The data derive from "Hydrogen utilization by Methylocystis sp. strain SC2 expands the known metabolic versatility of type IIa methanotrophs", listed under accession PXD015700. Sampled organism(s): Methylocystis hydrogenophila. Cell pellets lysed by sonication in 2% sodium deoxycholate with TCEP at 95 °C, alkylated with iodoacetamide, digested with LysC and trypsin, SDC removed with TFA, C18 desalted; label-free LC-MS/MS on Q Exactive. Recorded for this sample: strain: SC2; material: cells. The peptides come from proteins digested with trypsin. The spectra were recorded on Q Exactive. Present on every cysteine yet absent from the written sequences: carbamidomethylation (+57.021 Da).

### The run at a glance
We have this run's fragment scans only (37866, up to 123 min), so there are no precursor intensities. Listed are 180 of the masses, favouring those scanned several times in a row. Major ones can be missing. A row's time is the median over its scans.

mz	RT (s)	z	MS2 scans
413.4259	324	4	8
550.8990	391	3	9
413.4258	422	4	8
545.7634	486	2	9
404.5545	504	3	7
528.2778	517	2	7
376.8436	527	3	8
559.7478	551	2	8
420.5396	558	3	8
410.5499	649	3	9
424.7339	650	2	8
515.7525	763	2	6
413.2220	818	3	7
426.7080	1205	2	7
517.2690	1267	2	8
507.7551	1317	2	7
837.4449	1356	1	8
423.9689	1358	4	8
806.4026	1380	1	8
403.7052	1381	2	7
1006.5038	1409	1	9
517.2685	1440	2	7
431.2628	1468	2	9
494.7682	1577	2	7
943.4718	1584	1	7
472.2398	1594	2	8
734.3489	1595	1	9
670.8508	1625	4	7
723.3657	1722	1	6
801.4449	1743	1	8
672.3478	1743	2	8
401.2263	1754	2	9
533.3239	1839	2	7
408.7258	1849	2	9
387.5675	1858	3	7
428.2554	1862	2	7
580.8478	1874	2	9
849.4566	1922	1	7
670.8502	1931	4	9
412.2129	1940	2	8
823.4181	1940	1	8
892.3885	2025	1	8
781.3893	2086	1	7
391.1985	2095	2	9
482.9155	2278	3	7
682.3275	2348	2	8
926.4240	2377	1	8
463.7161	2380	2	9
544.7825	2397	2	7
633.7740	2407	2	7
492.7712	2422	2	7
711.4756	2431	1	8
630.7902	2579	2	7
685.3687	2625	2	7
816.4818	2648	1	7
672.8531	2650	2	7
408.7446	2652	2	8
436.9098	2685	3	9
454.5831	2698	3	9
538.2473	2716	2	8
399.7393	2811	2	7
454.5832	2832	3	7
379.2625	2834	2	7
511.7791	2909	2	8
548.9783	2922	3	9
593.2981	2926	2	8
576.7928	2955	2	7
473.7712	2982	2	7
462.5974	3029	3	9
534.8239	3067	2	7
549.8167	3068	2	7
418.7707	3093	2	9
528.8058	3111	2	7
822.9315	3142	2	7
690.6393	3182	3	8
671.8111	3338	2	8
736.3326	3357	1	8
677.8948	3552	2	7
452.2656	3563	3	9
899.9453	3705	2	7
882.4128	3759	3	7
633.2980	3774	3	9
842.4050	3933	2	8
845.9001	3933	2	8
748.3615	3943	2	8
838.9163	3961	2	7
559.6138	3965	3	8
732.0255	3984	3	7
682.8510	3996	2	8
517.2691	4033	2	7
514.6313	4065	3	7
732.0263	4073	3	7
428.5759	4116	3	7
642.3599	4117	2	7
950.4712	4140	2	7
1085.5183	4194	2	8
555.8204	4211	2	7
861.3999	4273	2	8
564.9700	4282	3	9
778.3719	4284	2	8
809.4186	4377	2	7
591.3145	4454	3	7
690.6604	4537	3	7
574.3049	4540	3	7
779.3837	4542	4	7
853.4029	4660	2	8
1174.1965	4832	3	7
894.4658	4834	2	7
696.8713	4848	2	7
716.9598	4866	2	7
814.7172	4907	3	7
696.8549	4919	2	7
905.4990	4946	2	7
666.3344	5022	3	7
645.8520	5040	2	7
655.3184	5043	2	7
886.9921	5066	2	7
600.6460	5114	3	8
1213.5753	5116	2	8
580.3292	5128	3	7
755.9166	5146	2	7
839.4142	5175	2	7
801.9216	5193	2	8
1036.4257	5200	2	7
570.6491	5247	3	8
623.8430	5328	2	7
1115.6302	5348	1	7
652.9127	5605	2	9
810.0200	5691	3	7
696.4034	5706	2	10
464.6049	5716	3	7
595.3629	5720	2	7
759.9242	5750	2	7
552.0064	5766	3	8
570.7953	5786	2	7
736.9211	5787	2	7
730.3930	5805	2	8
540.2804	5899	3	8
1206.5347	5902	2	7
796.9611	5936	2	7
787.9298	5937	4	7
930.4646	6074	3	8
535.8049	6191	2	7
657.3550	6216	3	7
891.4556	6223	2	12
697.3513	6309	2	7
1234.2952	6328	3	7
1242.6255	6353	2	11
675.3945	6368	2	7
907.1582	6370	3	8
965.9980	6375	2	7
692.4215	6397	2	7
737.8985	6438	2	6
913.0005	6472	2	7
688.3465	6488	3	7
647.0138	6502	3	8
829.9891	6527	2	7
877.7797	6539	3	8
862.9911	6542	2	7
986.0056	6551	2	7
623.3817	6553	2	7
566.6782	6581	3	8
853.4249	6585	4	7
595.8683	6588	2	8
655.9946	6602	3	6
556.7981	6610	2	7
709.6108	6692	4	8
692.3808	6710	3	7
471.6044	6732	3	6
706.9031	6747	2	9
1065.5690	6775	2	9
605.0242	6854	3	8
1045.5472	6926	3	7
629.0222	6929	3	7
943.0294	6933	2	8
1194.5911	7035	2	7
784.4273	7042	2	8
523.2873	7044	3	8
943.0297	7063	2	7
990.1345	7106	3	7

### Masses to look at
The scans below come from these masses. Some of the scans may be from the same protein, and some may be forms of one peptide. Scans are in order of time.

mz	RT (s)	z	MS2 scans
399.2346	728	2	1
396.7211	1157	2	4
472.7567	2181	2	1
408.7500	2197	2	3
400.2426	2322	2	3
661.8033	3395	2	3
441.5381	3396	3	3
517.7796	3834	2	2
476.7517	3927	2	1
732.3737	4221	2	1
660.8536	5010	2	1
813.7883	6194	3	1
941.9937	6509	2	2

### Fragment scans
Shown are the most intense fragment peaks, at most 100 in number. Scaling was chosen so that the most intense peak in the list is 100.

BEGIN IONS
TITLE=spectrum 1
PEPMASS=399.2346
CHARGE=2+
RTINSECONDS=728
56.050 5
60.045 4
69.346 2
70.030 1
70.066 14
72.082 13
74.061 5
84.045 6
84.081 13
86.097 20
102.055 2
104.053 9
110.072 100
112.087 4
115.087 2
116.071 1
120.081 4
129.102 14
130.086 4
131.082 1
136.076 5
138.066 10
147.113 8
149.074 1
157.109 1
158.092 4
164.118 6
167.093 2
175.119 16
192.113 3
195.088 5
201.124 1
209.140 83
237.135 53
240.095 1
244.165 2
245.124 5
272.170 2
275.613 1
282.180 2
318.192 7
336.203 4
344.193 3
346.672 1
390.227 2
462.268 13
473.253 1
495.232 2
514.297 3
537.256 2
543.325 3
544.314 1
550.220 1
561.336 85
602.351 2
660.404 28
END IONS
Interpretation: HVVTVSR
Probability: 98%
Annotated peaks: 60.05 = S immonium, 72.08 = V immonium, 74.06 = T immonium, 110.07 = H immonium, 112.09 = R-NH3 immonium, 157.11 = y1-H2O, 158.09 = y1-NH3, 175.12 = y1, 201.12 = int VT, 209.14 = a2, 237.14 = b2, 245.12 = y2-NH3, 318.19 = b3-H2O, 336.20 = b3, 344.19 = y3-NH3, 390.23 = parent-H2O 2+, 462.27 = y4, 543.33 = y5-H2O, 544.31 = y5-NH3, 561.34 = y5, 660.40 = y6

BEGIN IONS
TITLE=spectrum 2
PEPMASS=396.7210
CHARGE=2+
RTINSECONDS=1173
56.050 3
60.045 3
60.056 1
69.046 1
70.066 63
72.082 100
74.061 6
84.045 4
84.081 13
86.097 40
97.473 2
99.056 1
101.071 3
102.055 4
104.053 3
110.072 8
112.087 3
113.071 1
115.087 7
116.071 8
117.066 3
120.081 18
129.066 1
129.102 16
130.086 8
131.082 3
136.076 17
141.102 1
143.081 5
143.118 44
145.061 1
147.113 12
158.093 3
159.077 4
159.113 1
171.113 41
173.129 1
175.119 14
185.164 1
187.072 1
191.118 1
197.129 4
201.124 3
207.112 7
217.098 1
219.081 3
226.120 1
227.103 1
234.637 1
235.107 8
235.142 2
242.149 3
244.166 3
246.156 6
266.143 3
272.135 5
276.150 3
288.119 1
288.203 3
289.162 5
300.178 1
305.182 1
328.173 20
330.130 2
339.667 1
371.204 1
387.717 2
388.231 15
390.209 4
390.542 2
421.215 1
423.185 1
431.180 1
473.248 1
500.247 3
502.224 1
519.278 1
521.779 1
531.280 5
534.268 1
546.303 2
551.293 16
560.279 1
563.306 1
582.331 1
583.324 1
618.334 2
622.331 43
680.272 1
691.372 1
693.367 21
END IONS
Interpretation: VAAYVNR
Probability: 99%
Annotated peaks: 72.08 = V immonium, 112.09 = R-NH3 immonium, 115.09 = int AA-CO, 136.08 = Y immonium, 143.08 = int AA, 143.12 = a2, 158.09 = y1-NH3, 171.11 = b2, 175.12 = y1, 207.11 = int AY-CO, 235.11 = int AY, 242.15 = b3, 272.14 = y2-NH3, 276.15 = y4 2+, 289.16 = y2, 371.20 = y3-NH3, 387.72 = parent-H2O 2+, 388.23 = y3, 534.27 = y4-NH3, 551.29 = y4, 622.33 = y5, 693.37 = y6

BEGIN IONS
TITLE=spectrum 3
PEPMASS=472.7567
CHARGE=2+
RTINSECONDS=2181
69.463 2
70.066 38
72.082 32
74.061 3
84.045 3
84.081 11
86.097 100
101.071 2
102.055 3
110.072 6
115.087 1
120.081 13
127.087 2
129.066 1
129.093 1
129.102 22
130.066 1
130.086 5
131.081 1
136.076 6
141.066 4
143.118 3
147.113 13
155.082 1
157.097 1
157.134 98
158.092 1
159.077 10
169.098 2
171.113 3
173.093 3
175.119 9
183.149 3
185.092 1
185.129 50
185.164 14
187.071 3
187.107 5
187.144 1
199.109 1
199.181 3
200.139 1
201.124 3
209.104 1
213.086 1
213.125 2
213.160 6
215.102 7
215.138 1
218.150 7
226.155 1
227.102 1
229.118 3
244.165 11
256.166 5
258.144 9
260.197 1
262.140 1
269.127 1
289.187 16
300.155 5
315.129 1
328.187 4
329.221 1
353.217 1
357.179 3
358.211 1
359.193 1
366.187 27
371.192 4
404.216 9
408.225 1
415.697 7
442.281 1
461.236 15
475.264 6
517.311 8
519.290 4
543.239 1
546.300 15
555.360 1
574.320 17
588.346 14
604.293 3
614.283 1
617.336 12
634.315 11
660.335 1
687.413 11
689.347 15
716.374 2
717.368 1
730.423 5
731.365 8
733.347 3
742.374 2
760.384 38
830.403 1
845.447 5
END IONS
Interpretation: ALADLGDAAK
Probability: 99%
Annotated peaks: 84.08 = K-NH3 immonium, 86.10 = L/I immonium, 129.10 = y1-H2O, 130.09 = y1-NH3, 143.12 = int LG-CO, 147.11 = y1, 157.13 = a2, 159.08 = int AD-CO, 171.11 = int LG, 185.13 = b2, 187.07 = int AD, 200.14 = y2-H2O, 201.12 = y2-NH3, 218.15 = y2, 229.12 = int DL, 256.17 = b3, 289.19 = y3, 300.16 = int LAD, 315.13 = int GDAA, 357.18 = int ADLG, 371.19 = b4, 404.22 = y4, 461.24 = y5, 574.32 = y6, 689.35 = y7, 742.37 = y8-H2O, 760.38 = y8

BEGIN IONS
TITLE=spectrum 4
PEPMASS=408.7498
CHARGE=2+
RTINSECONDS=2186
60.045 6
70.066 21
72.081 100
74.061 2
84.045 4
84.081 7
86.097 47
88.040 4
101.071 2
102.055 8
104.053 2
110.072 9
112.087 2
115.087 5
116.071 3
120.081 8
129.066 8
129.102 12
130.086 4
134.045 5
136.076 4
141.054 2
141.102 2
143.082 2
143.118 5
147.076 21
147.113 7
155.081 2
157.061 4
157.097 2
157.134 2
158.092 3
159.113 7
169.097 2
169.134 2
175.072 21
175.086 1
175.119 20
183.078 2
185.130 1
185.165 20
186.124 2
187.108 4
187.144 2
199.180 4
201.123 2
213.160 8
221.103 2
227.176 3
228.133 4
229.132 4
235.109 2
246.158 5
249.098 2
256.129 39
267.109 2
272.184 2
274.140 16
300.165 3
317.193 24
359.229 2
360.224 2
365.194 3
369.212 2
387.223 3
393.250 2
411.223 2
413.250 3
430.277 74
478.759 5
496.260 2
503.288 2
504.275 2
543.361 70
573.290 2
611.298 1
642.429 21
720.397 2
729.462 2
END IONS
Interpretation: SSVILAAR
Probability: 99%
Annotated peaks: 60.05 = a1, 72.08 = V immonium, 86.10 = L/I immonium, 112.09 = R-NH3 immonium, 115.09 = int AA-CO, 143.08 = int AA, 147.08 = a2, 157.06 = b2-H2O, 157.13 = int LA-CO, 158.09 = y1-NH3, 159.11 = int SV-CO, 169.10 = int SV-H2O, 175.07 = b2, 175.12 = y1, 185.13 = int LA, 185.17 = int VI-CO, 187.11 = int SV, 199.18 = int IL-CO, 213.16 = int VI, 227.18 = int IL, 229.13 = y2-NH3, 246.16 = y2, 256.13 = b3-H2O, 272.18 = y5 2+, 274.14 = b3, 300.17 = y3-NH3, 317.19 = y3, 359.23 = a4, 369.21 = b4-H2O, 387.22 = b4, 413.25 = y4-NH3, 430.28 = y4, 543.36 = y5, 642.43 = y6, 729.46 = y7

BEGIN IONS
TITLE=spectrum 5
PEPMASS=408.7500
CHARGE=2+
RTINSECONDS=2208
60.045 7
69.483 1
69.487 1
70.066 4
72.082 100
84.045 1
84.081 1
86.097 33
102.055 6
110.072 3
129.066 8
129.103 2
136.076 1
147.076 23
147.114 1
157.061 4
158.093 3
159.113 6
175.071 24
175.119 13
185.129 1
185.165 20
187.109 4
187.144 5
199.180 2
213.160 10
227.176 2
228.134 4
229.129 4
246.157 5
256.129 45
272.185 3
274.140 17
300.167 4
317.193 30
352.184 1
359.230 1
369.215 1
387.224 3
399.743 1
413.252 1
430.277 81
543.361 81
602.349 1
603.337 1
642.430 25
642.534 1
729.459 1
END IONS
Same precursor as scan 4 and at about the same time. Recurring here: scan 4's y1, y2, y3, y4, y5, y5 2+, y6 and y7.
Interpretation: SSVILAAR
Probability: 99%
Annotated peaks: 60.05 = a1, 72.08 = V immonium, 86.10 = L/I immonium, 147.08 = a2, 157.06 = b2-H2O, 158.09 = y1-NH3, 159.11 = int SV-CO, 175.07 = b2, 175.12 = y1, 185.13 = int LA, 185.17 = int VI-CO, 187.11 = int SV, 199.18 = int IL-CO, 213.16 = int VI, 227.18 = int IL, 229.13 = y2-NH3, 246.16 = y2, 256.13 = b3-H2O, 272.19 = y5 2+, 274.14 = b3, 300.17 = y3-NH3, 317.19 = y3, 359.23 = a4, 369.22 = b4-H2O, 387.22 = b4, 399.74 = parent-H2O 2+, 413.25 = y4-NH3, 430.28 = y4, 543.36 = y5, 642.43 = y6, 729.46 = y7

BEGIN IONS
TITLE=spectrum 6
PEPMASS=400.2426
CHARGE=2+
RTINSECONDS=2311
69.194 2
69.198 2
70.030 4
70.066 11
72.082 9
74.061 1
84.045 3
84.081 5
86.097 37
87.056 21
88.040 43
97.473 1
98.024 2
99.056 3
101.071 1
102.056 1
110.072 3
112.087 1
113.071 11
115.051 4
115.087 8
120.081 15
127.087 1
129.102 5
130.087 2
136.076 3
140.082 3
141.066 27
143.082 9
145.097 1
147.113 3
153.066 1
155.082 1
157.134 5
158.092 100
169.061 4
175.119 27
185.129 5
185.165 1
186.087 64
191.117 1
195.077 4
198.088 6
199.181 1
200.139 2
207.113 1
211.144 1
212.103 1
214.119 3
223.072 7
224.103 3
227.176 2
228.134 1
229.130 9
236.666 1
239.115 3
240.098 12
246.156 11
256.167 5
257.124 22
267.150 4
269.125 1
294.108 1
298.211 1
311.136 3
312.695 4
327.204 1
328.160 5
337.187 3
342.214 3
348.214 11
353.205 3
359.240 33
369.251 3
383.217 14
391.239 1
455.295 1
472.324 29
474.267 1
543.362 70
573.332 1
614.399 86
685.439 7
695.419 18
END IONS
Interpretation: NAAALLAR
Probability: 99%
Annotated peaks: 86.10 = L/I immonium, 87.06 = a1, 112.09 = R-NH3 immonium, 115.09 = int AA-CO, 143.08 = int AA, 157.13 = int AL-CO, 158.09 = a2, 169.06 = b2-NH3, 175.12 = y1, 185.13 = int AL, 186.09 = b2, 199.18 = int LL-CO, 214.12 = int AAA, 227.18 = int LL, 229.13 = a3, 236.67 = y4 2+, 239.12 = b3-H2O, 240.10 = b3-NH3, 246.16 = y2, 256.17 = int AAL, 257.12 = b3, 298.21 = int ALL, 311.14 = b4-NH3, 327.20 = int AAAL, 328.16 = b4, 342.21 = y3-NH3, 359.24 = y3, 369.25 = int AALL, 391.24 = parent-H2O 2+, 455.30 = y4-NH3, 472.32 = y4, 543.36 = y5, 614.40 = y6, 685.44 = y7

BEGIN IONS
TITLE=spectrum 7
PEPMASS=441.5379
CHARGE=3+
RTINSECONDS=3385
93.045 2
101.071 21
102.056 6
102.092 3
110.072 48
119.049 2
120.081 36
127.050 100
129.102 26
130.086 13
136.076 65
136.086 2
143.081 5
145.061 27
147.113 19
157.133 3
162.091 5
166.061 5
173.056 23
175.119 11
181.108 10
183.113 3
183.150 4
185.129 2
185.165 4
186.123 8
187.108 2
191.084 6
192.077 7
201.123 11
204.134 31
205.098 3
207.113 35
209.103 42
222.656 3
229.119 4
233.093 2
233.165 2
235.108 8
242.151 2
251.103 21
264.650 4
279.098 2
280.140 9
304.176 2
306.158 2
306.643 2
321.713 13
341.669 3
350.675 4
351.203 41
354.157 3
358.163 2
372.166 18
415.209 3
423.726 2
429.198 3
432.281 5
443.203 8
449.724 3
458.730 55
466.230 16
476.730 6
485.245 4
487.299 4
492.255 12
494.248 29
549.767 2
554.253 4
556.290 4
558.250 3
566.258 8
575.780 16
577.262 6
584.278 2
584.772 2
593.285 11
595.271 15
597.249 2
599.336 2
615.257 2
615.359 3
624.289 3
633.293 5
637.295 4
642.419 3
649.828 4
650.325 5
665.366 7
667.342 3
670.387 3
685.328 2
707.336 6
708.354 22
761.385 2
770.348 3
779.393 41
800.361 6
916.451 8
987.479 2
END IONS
Interpretation: GDYAHALEDFGK
Probability: 99%
Annotated peaks: 102.06 = E immonium, 110.07 = H immonium, 120.08 = F immonium, 129.10 = y1-H2O, 130.09 = y1-NH3, 136.08 = Y immonium, 145.06 = a2, 147.11 = y1, 157.13 = int AL-CO, 173.06 = b2, 181.11 = int AH-CO, 185.13 = int AL, 186.12 = y2-H2O, 187.11 = y2-NH3, 204.13 = y2, 205.10 = int FG, 207.11 = int YA-CO, 209.10 = int AH, 235.11 = int YA, 251.10 = int DY-CO, 279.10 = int DY, 280.14 = int AHA, 351.20 = y3, 358.16 = int LED, 372.17 = int YAH, 429.20 = int ALED, 443.20 = int YAHA, 449.72 = y8-H2O 2+, 458.73 = y8 2+, 466.23 = y4, 485.25 = y9-H2O 2+, 494.25 = y9 2+, 575.78 = y10 2+, 577.26 = y5-H2O, 595.27 = y5, 615.26 = b6, 624.29 = y11-H2O 2+, 633.29 = y11 2+, 708.35 = y6, 761.39 = y7-H2O, 779.39 = y7, 916.45 = y8

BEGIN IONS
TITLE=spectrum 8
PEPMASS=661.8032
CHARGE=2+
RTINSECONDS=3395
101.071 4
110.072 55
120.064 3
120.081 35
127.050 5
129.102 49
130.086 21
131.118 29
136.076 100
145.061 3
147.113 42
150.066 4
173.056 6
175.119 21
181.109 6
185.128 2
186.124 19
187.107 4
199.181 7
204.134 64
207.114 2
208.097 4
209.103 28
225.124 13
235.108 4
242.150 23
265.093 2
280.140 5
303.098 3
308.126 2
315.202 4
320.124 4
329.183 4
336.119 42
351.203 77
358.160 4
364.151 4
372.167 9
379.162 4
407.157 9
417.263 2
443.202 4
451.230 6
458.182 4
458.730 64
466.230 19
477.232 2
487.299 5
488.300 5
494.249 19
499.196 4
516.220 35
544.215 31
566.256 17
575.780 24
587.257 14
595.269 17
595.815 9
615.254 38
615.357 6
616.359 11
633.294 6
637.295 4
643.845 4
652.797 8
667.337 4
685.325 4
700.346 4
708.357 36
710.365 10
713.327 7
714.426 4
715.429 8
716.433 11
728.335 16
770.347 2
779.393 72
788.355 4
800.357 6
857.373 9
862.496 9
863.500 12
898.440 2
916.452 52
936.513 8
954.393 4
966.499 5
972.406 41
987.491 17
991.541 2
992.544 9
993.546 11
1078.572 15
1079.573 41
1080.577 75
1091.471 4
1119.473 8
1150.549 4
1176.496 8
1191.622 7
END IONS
Same neutral mass as scan 7, at another charge and at about the same time. Recurring here: scan 7's y5, y6, y7, y8, y8 2+, y9 2+, y10 2+ and y11 2+.
Interpretation: GDYAHALEDFGK
Probability: 99%
Annotated peaks: 110.07 = H immonium, 120.08 = F immonium, 129.10 = y1-H2O, 130.09 = y1-NH3, 136.08 = Y immonium, 145.06 = a2, 147.11 = y1, 173.06 = b2, 181.11 = int AH-CO, 185.13 = int AL, 186.12 = y2-H2O, 187.11 = y2-NH3, 204.13 = y2, 207.11 = int YA-CO, 209.10 = int AH, 235.11 = int YA, 280.14 = int AHA, 320.12 = int DFG, 336.12 = b3, 351.20 = y3, 358.16 = int LED, 372.17 = int YAH, 379.16 = a4, 407.16 = b4, 443.20 = int YAHA, 451.23 = int HALE, 458.73 = y8 2+, 466.23 = y4, 494.25 = y9 2+, 516.22 = a5, 544.22 = b5, 575.78 = y10 2+, 587.26 = a6, 595.27 = y5, 615.25 = b6, 633.29 = y11 2+, 652.80 = parent-H2O 2+, 700.35 = a7, 708.36 = y6, 728.34 = b7, 779.39 = y7, 857.37 = b8, 898.44 = y8-H2O, 916.45 = y8, 954.39 = b9-H2O, 972.41 = b9, 987.49 = y9, 1119.47 = b10, 1150.55 = y10, 1176.50 = b11

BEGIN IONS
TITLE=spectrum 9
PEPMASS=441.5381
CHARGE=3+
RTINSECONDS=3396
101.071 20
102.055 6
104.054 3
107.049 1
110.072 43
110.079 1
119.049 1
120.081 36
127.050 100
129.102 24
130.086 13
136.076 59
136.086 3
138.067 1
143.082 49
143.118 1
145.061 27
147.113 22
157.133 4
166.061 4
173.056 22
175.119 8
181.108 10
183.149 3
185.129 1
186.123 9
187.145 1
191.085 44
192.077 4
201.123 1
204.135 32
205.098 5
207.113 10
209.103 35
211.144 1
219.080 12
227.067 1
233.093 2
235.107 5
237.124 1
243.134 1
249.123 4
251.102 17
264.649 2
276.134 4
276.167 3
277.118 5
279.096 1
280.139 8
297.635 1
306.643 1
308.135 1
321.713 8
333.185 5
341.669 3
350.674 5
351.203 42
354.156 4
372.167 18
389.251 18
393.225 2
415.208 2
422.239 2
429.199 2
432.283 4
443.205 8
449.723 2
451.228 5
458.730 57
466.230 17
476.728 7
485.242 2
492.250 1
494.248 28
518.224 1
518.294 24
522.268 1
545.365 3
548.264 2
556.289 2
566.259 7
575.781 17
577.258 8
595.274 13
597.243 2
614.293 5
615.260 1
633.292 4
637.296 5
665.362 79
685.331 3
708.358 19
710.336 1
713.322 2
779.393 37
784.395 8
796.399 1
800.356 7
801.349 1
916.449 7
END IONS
Same precursor as scan 7 and at about the same time. Recurring here: scan 7's y5, y6, y7, y8, y8 2+, y9 2+, y10 2+ and y11 2+.
Interpretation: GDYAHALEDFGK
Probability: 99%
Annotated peaks: 102.06 = E immonium, 110.07 = H immonium, 120.08 = F immonium, 129.10 = y1-H2O, 130.09 = y1-NH3, 136.08 = Y immonium, 145.06 = a2, 147.11 = y1, 157.13 = int AL-CO, 173.06 = b2, 181.11 = int AH-CO, 185.13 = int AL, 186.12 = y2-H2O, 204.14 = y2, 205.10 = int FG, 207.11 = int YA-CO, 209.10 = int AH, 235.11 = int YA, 243.13 = int LE, 251.10 = int DY-CO, 279.10 = int DY, 280.14 = int AHA, 351.20 = y3, 372.17 = int YAH, 393.23 = int AHAL, 429.20 = int ALED, 443.21 = int YAHA, 449.72 = y8-H2O 2+, 451.23 = int HALE, 458.73 = y8 2+, 466.23 = y4, 485.24 = y9-H2O 2+, 494.25 = y9 2+, 575.78 = y10 2+, 577.26 = y5-H2O, 595.27 = y5, 597.24 = b6-H2O, 633.29 = y11 2+, 708.36 = y6, 779.39 = y7, 916.45 = y8

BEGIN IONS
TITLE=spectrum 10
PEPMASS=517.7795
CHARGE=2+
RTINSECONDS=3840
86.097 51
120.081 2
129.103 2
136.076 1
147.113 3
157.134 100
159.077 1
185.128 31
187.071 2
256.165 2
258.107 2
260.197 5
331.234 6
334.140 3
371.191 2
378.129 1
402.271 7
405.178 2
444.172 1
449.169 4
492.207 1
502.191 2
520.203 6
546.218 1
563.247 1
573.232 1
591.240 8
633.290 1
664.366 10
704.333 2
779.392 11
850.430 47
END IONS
Interpretation: AIADFDAALK
Probability: 99%
Annotated peaks: 86.10 = L/I immonium, 120.08 = F immonium, 129.10 = y1-H2O, 147.11 = y1, 157.13 = a2, 159.08 = int AD-CO, 185.13 = b2, 187.07 = int AD, 256.17 = b3, 258.11 = int DAA, 260.20 = y2, 331.23 = y3, 334.14 = int ADF, 371.19 = b4, 378.13 = int DFD, 402.27 = y4, 405.18 = int FDAA, 449.17 = int ADFD, 633.29 = b6, 664.37 = y6, 779.39 = y7, 850.43 = y8

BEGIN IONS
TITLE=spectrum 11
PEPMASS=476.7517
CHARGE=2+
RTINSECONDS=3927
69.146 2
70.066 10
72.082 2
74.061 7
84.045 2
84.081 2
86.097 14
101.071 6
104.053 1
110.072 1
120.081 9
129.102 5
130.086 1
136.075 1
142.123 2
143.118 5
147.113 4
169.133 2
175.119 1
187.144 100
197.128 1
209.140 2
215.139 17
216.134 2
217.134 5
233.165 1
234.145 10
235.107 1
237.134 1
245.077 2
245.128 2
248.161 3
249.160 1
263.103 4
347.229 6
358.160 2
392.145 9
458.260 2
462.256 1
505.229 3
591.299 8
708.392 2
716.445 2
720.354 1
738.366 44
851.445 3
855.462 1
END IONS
Interpretation: TLFDELSK
Probability: 99%
Annotated peaks: 74.06 = a1, 84.05 = E-H2O immonium, 84.08 = K-NH3 immonium, 86.10 = L/I immonium, 120.08 = F immonium, 129.10 = y1-H2O, 130.09 = y1-NH3, 147.11 = y1, 187.14 = a2, 197.13 = b2-H2O, 215.14 = b2, 216.13 = y2-H2O, 234.15 = y2, 235.11 = int FD-CO, 245.08 = int DE, 263.10 = int FD, 347.23 = y3, 358.16 = int DEL, 392.15 = int FDE, 458.26 = y4-H2O, 505.23 = int LFDE, 591.30 = y5, 720.35 = y6-H2O, 738.37 = y6, 851.45 = y7

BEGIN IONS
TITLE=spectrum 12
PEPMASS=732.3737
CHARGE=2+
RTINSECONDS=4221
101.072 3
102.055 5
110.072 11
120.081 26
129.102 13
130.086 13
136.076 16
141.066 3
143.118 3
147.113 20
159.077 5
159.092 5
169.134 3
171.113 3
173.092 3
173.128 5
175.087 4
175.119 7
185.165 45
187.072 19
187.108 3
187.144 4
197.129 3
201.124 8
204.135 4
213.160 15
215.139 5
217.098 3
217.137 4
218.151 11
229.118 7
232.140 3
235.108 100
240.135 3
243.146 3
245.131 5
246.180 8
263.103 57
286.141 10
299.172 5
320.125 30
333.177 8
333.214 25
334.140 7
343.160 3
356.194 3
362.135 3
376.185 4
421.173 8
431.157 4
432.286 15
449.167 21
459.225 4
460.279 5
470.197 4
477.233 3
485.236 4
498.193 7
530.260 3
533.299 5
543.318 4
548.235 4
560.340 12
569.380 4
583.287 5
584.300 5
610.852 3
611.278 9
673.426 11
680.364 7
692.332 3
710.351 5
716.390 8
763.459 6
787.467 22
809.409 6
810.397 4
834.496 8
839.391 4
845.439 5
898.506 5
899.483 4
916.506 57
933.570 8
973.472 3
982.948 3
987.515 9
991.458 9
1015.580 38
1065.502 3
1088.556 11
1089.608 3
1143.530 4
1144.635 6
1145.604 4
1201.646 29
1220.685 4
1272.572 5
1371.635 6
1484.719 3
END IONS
Interpretation: DFGEVENLQVSVK
Probability: 99%
Annotated peaks: 101.07 = Q immonium, 102.06 = E immonium, 120.08 = F immonium, 129.10 = y1-H2O, 130.09 = y1-NH3, 147.11 = y1, 159.08 = int GE-CO, 187.07 = int GE, 187.11 = int VS, 201.12 = int EV-CO, 229.12 = int EV, 235.11 = a2, 246.18 = y2, 263.10 = b2, 286.14 = int GEV, 320.13 = b3, 333.21 = y3, 334.14 = int FGE, 343.16 = int VEN, 356.19 = int NLQ, 421.17 = a4, 431.16 = b4-H2O, 432.29 = y4, 449.17 = b4, 485.24 = int ENLQ, 543.32 = y5-NH3, 548.24 = b5, 560.34 = y5, 673.43 = y6, 787.47 = y7, 898.51 = y8-H2O, 899.48 = y8-NH3, 916.51 = y8, 1015.58 = y9, 1201.65 = y11
Looks chimeric with: LMMGVVAGHPILAR/2 at m/z 732.91, with 175.12 = y1, 245.13 = b2, 569.38 = y5, 763.46 = y7, 834.50 = y8, 933.57 = y9

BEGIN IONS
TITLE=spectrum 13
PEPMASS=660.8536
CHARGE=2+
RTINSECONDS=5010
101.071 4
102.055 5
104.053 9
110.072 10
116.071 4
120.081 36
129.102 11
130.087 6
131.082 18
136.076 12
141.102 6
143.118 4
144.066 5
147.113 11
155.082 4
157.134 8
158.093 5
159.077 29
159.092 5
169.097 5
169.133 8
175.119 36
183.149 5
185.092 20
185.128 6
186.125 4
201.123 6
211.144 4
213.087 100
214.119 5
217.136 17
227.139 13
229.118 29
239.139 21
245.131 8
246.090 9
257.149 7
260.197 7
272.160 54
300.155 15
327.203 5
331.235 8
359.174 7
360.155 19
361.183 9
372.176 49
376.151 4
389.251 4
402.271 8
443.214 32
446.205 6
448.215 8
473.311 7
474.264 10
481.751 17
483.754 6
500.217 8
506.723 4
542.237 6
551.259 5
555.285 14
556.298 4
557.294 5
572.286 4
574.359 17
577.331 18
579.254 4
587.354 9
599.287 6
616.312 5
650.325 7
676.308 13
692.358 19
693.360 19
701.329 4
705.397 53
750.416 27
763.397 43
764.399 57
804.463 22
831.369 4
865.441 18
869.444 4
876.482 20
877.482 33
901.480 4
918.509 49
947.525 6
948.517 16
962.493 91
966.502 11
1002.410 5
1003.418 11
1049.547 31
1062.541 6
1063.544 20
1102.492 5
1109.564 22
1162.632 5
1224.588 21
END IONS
Interpretation: SALMNVMTAAALK
Probability: 99%
Annotated peaks: 104.05 = M immonium, 129.10 = y1-H2O, 130.09 = y1-NH3, 131.08 = a2, 147.11 = y1, 159.08 = b2, 214.12 = int AAA, 260.20 = y2, 272.16 = b3, 327.20 = int AAAL, 331.24 = y3, 359.17 = int LMN, 402.27 = y4, 446.21 = int NVMT, 473.31 = y5, 500.22 = b5-NH3, 574.36 = y6, 599.29 = b6-NH3, 616.31 = b6, 705.40 = y7, 804.46 = y8, 831.37 = b8-NH3, 901.48 = y9-NH3, 918.51 = y9, 1049.55 = y10, 1162.63 = y11

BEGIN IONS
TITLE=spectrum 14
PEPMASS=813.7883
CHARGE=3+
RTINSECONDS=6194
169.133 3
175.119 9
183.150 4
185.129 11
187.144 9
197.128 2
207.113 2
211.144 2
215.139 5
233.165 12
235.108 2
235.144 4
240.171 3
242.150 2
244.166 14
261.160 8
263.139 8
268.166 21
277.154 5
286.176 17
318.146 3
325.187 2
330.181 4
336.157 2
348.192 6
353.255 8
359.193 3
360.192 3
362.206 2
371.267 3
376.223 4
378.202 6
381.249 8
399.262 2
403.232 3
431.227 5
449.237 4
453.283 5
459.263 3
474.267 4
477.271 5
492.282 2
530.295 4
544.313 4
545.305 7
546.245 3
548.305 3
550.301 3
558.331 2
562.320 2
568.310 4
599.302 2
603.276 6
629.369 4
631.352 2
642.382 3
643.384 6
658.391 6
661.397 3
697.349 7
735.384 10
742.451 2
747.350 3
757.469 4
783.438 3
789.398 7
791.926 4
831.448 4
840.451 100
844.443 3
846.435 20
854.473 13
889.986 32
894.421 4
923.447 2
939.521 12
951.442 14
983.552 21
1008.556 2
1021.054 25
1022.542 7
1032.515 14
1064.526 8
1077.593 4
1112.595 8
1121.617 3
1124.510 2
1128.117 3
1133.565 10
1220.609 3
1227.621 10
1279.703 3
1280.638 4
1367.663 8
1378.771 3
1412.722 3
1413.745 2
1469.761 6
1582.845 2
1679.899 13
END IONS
Interpretation: LATIYVVPLGGKDEPEVLAALDR
Probability: 99%
Annotated peaks: 169.13 = int VP-CO, 175.12 = y1, 183.15 = int PL-CO, 185.13 = b2, 187.14 = int TI-CO, 197.13 = int VP, 211.14 = int PL, 215.14 = int TI, 235.14 = int YV-CO, 263.14 = int YV, 268.17 = b3-H2O, 277.15 = int IY, 286.18 = b3, 325.19 = int PLGG, 360.19 = int TIY-H2O, 362.21 = int YVV, 371.27 = a4, 376.22 = int IYV, 378.20 = int TIY, 381.25 = b4-H2O, 399.26 = b4, 403.23 = y3, 449.24 = int ATIY, 453.28 = int PLGGK, 459.26 = int YVVP, 474.27 = y4, 477.27 = int TIYV, 492.28 = y9 2+, 544.31 = b5-H2O, 545.31 = y5, 562.32 = b5, 568.31 = int PLGGKD, 643.38 = b6-H2O, 658.39 = y6, 661.40 = b6, 735.38 = y14 2+, 742.45 = b7-H2O, 791.93 = y15 2+, 831.45 = y16-H2O 2+, 840.45 = y16 2+, 889.99 = y17 2+, 939.52 = y18 2+, 983.55 = y9, 1021.05 = y19 2+, 1077.59 = y20 2+, 1112.60 = y10, 1128.12 = y21 2+, 1227.62 = y11, 1469.76 = y14, 1582.85 = y15, 1679.90 = y16

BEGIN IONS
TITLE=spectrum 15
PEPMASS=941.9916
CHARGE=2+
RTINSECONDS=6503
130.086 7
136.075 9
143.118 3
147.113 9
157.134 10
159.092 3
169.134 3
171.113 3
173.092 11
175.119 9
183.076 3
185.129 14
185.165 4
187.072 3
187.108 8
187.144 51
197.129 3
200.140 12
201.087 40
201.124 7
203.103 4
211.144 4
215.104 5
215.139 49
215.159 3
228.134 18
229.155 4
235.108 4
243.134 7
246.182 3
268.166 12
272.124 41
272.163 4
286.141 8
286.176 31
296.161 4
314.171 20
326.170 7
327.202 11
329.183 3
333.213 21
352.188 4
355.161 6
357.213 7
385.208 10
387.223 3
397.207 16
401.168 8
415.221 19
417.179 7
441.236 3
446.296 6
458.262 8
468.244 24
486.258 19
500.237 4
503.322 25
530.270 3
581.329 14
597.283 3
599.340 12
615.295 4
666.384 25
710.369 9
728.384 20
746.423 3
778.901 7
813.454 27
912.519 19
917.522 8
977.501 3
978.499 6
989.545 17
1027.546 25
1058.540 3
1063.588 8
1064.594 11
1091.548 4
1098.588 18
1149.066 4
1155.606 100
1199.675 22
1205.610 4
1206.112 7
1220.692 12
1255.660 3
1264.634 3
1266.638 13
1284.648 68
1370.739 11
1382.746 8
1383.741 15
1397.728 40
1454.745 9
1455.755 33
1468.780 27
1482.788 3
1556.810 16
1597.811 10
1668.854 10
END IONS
Interpretation: no confident match

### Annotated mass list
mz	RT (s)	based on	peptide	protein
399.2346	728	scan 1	HVVTVSR	rbfA
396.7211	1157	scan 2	VAAYVNR	Tetratricopeptide repeat protein (A0ABX6EDX8)
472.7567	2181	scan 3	ALADLGDAAK	Tetratricopeptide repeat protein (A0ABX6EDX8)
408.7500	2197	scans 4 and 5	SSVILAAR	Tetratricopeptide repeat protein (A0ABX6EDX8)
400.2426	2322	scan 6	NAAALLAR	Tetratricopeptide repeat protein (A0ABX6EDX8)
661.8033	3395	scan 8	GDYAHALEDFGK	Tetratricopeptide repeat protein (A0ABX6EDX8)
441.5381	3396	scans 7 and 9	GDYAHALEDFGK	Tetratricopeptide repeat protein (A0ABX6EDX8)
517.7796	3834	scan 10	AIADFDAALK	Tetratricopeptide repeat protein (A0ABX6EDX8)
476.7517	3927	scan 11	TLFDELSK	Inositol-1-monophosphatase (A0ABX6EKJ7)
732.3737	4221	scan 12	DFGEVENLQVSVK	Inositol-1-monophosphatase (A0ABX6EKJ7)
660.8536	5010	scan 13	SALMNVMTAAALK	Inositol-1-monophosphatase (A0ABX6EKJ7)
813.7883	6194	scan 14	LATIYVVPLGGKDEPEVLAALDR	rbfA
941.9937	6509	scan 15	unknown	-

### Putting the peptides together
- Scans 1 and 14: 2 peptides of Ribosome-binding factor A (rbfA, A0A3G8M6X0, Methylocystis rosea). These scans cover residues 44-50 and 59-81 of its 142 residues.
- Scans 2, 3, 4, 5, 6, 7, 8, 9 and 10: 6 peptides of Tetratricopeptide repeat protein (F7D13_02855, A0ABX6EDX8, Methylocystis rosea). These scans cover residues 76-82, 90-101, 109-116, 143-150, 163-172 and 231-240 of its 316 residues.
- Scans 11, 12 and 13: 3 peptides of Inositol-1-monophosphatase (F7D13_15490, A0ABX6EKJ7, Methylocystis rosea). These scans cover residues 4-16, 24-36 and 52-59 of its 263 residues.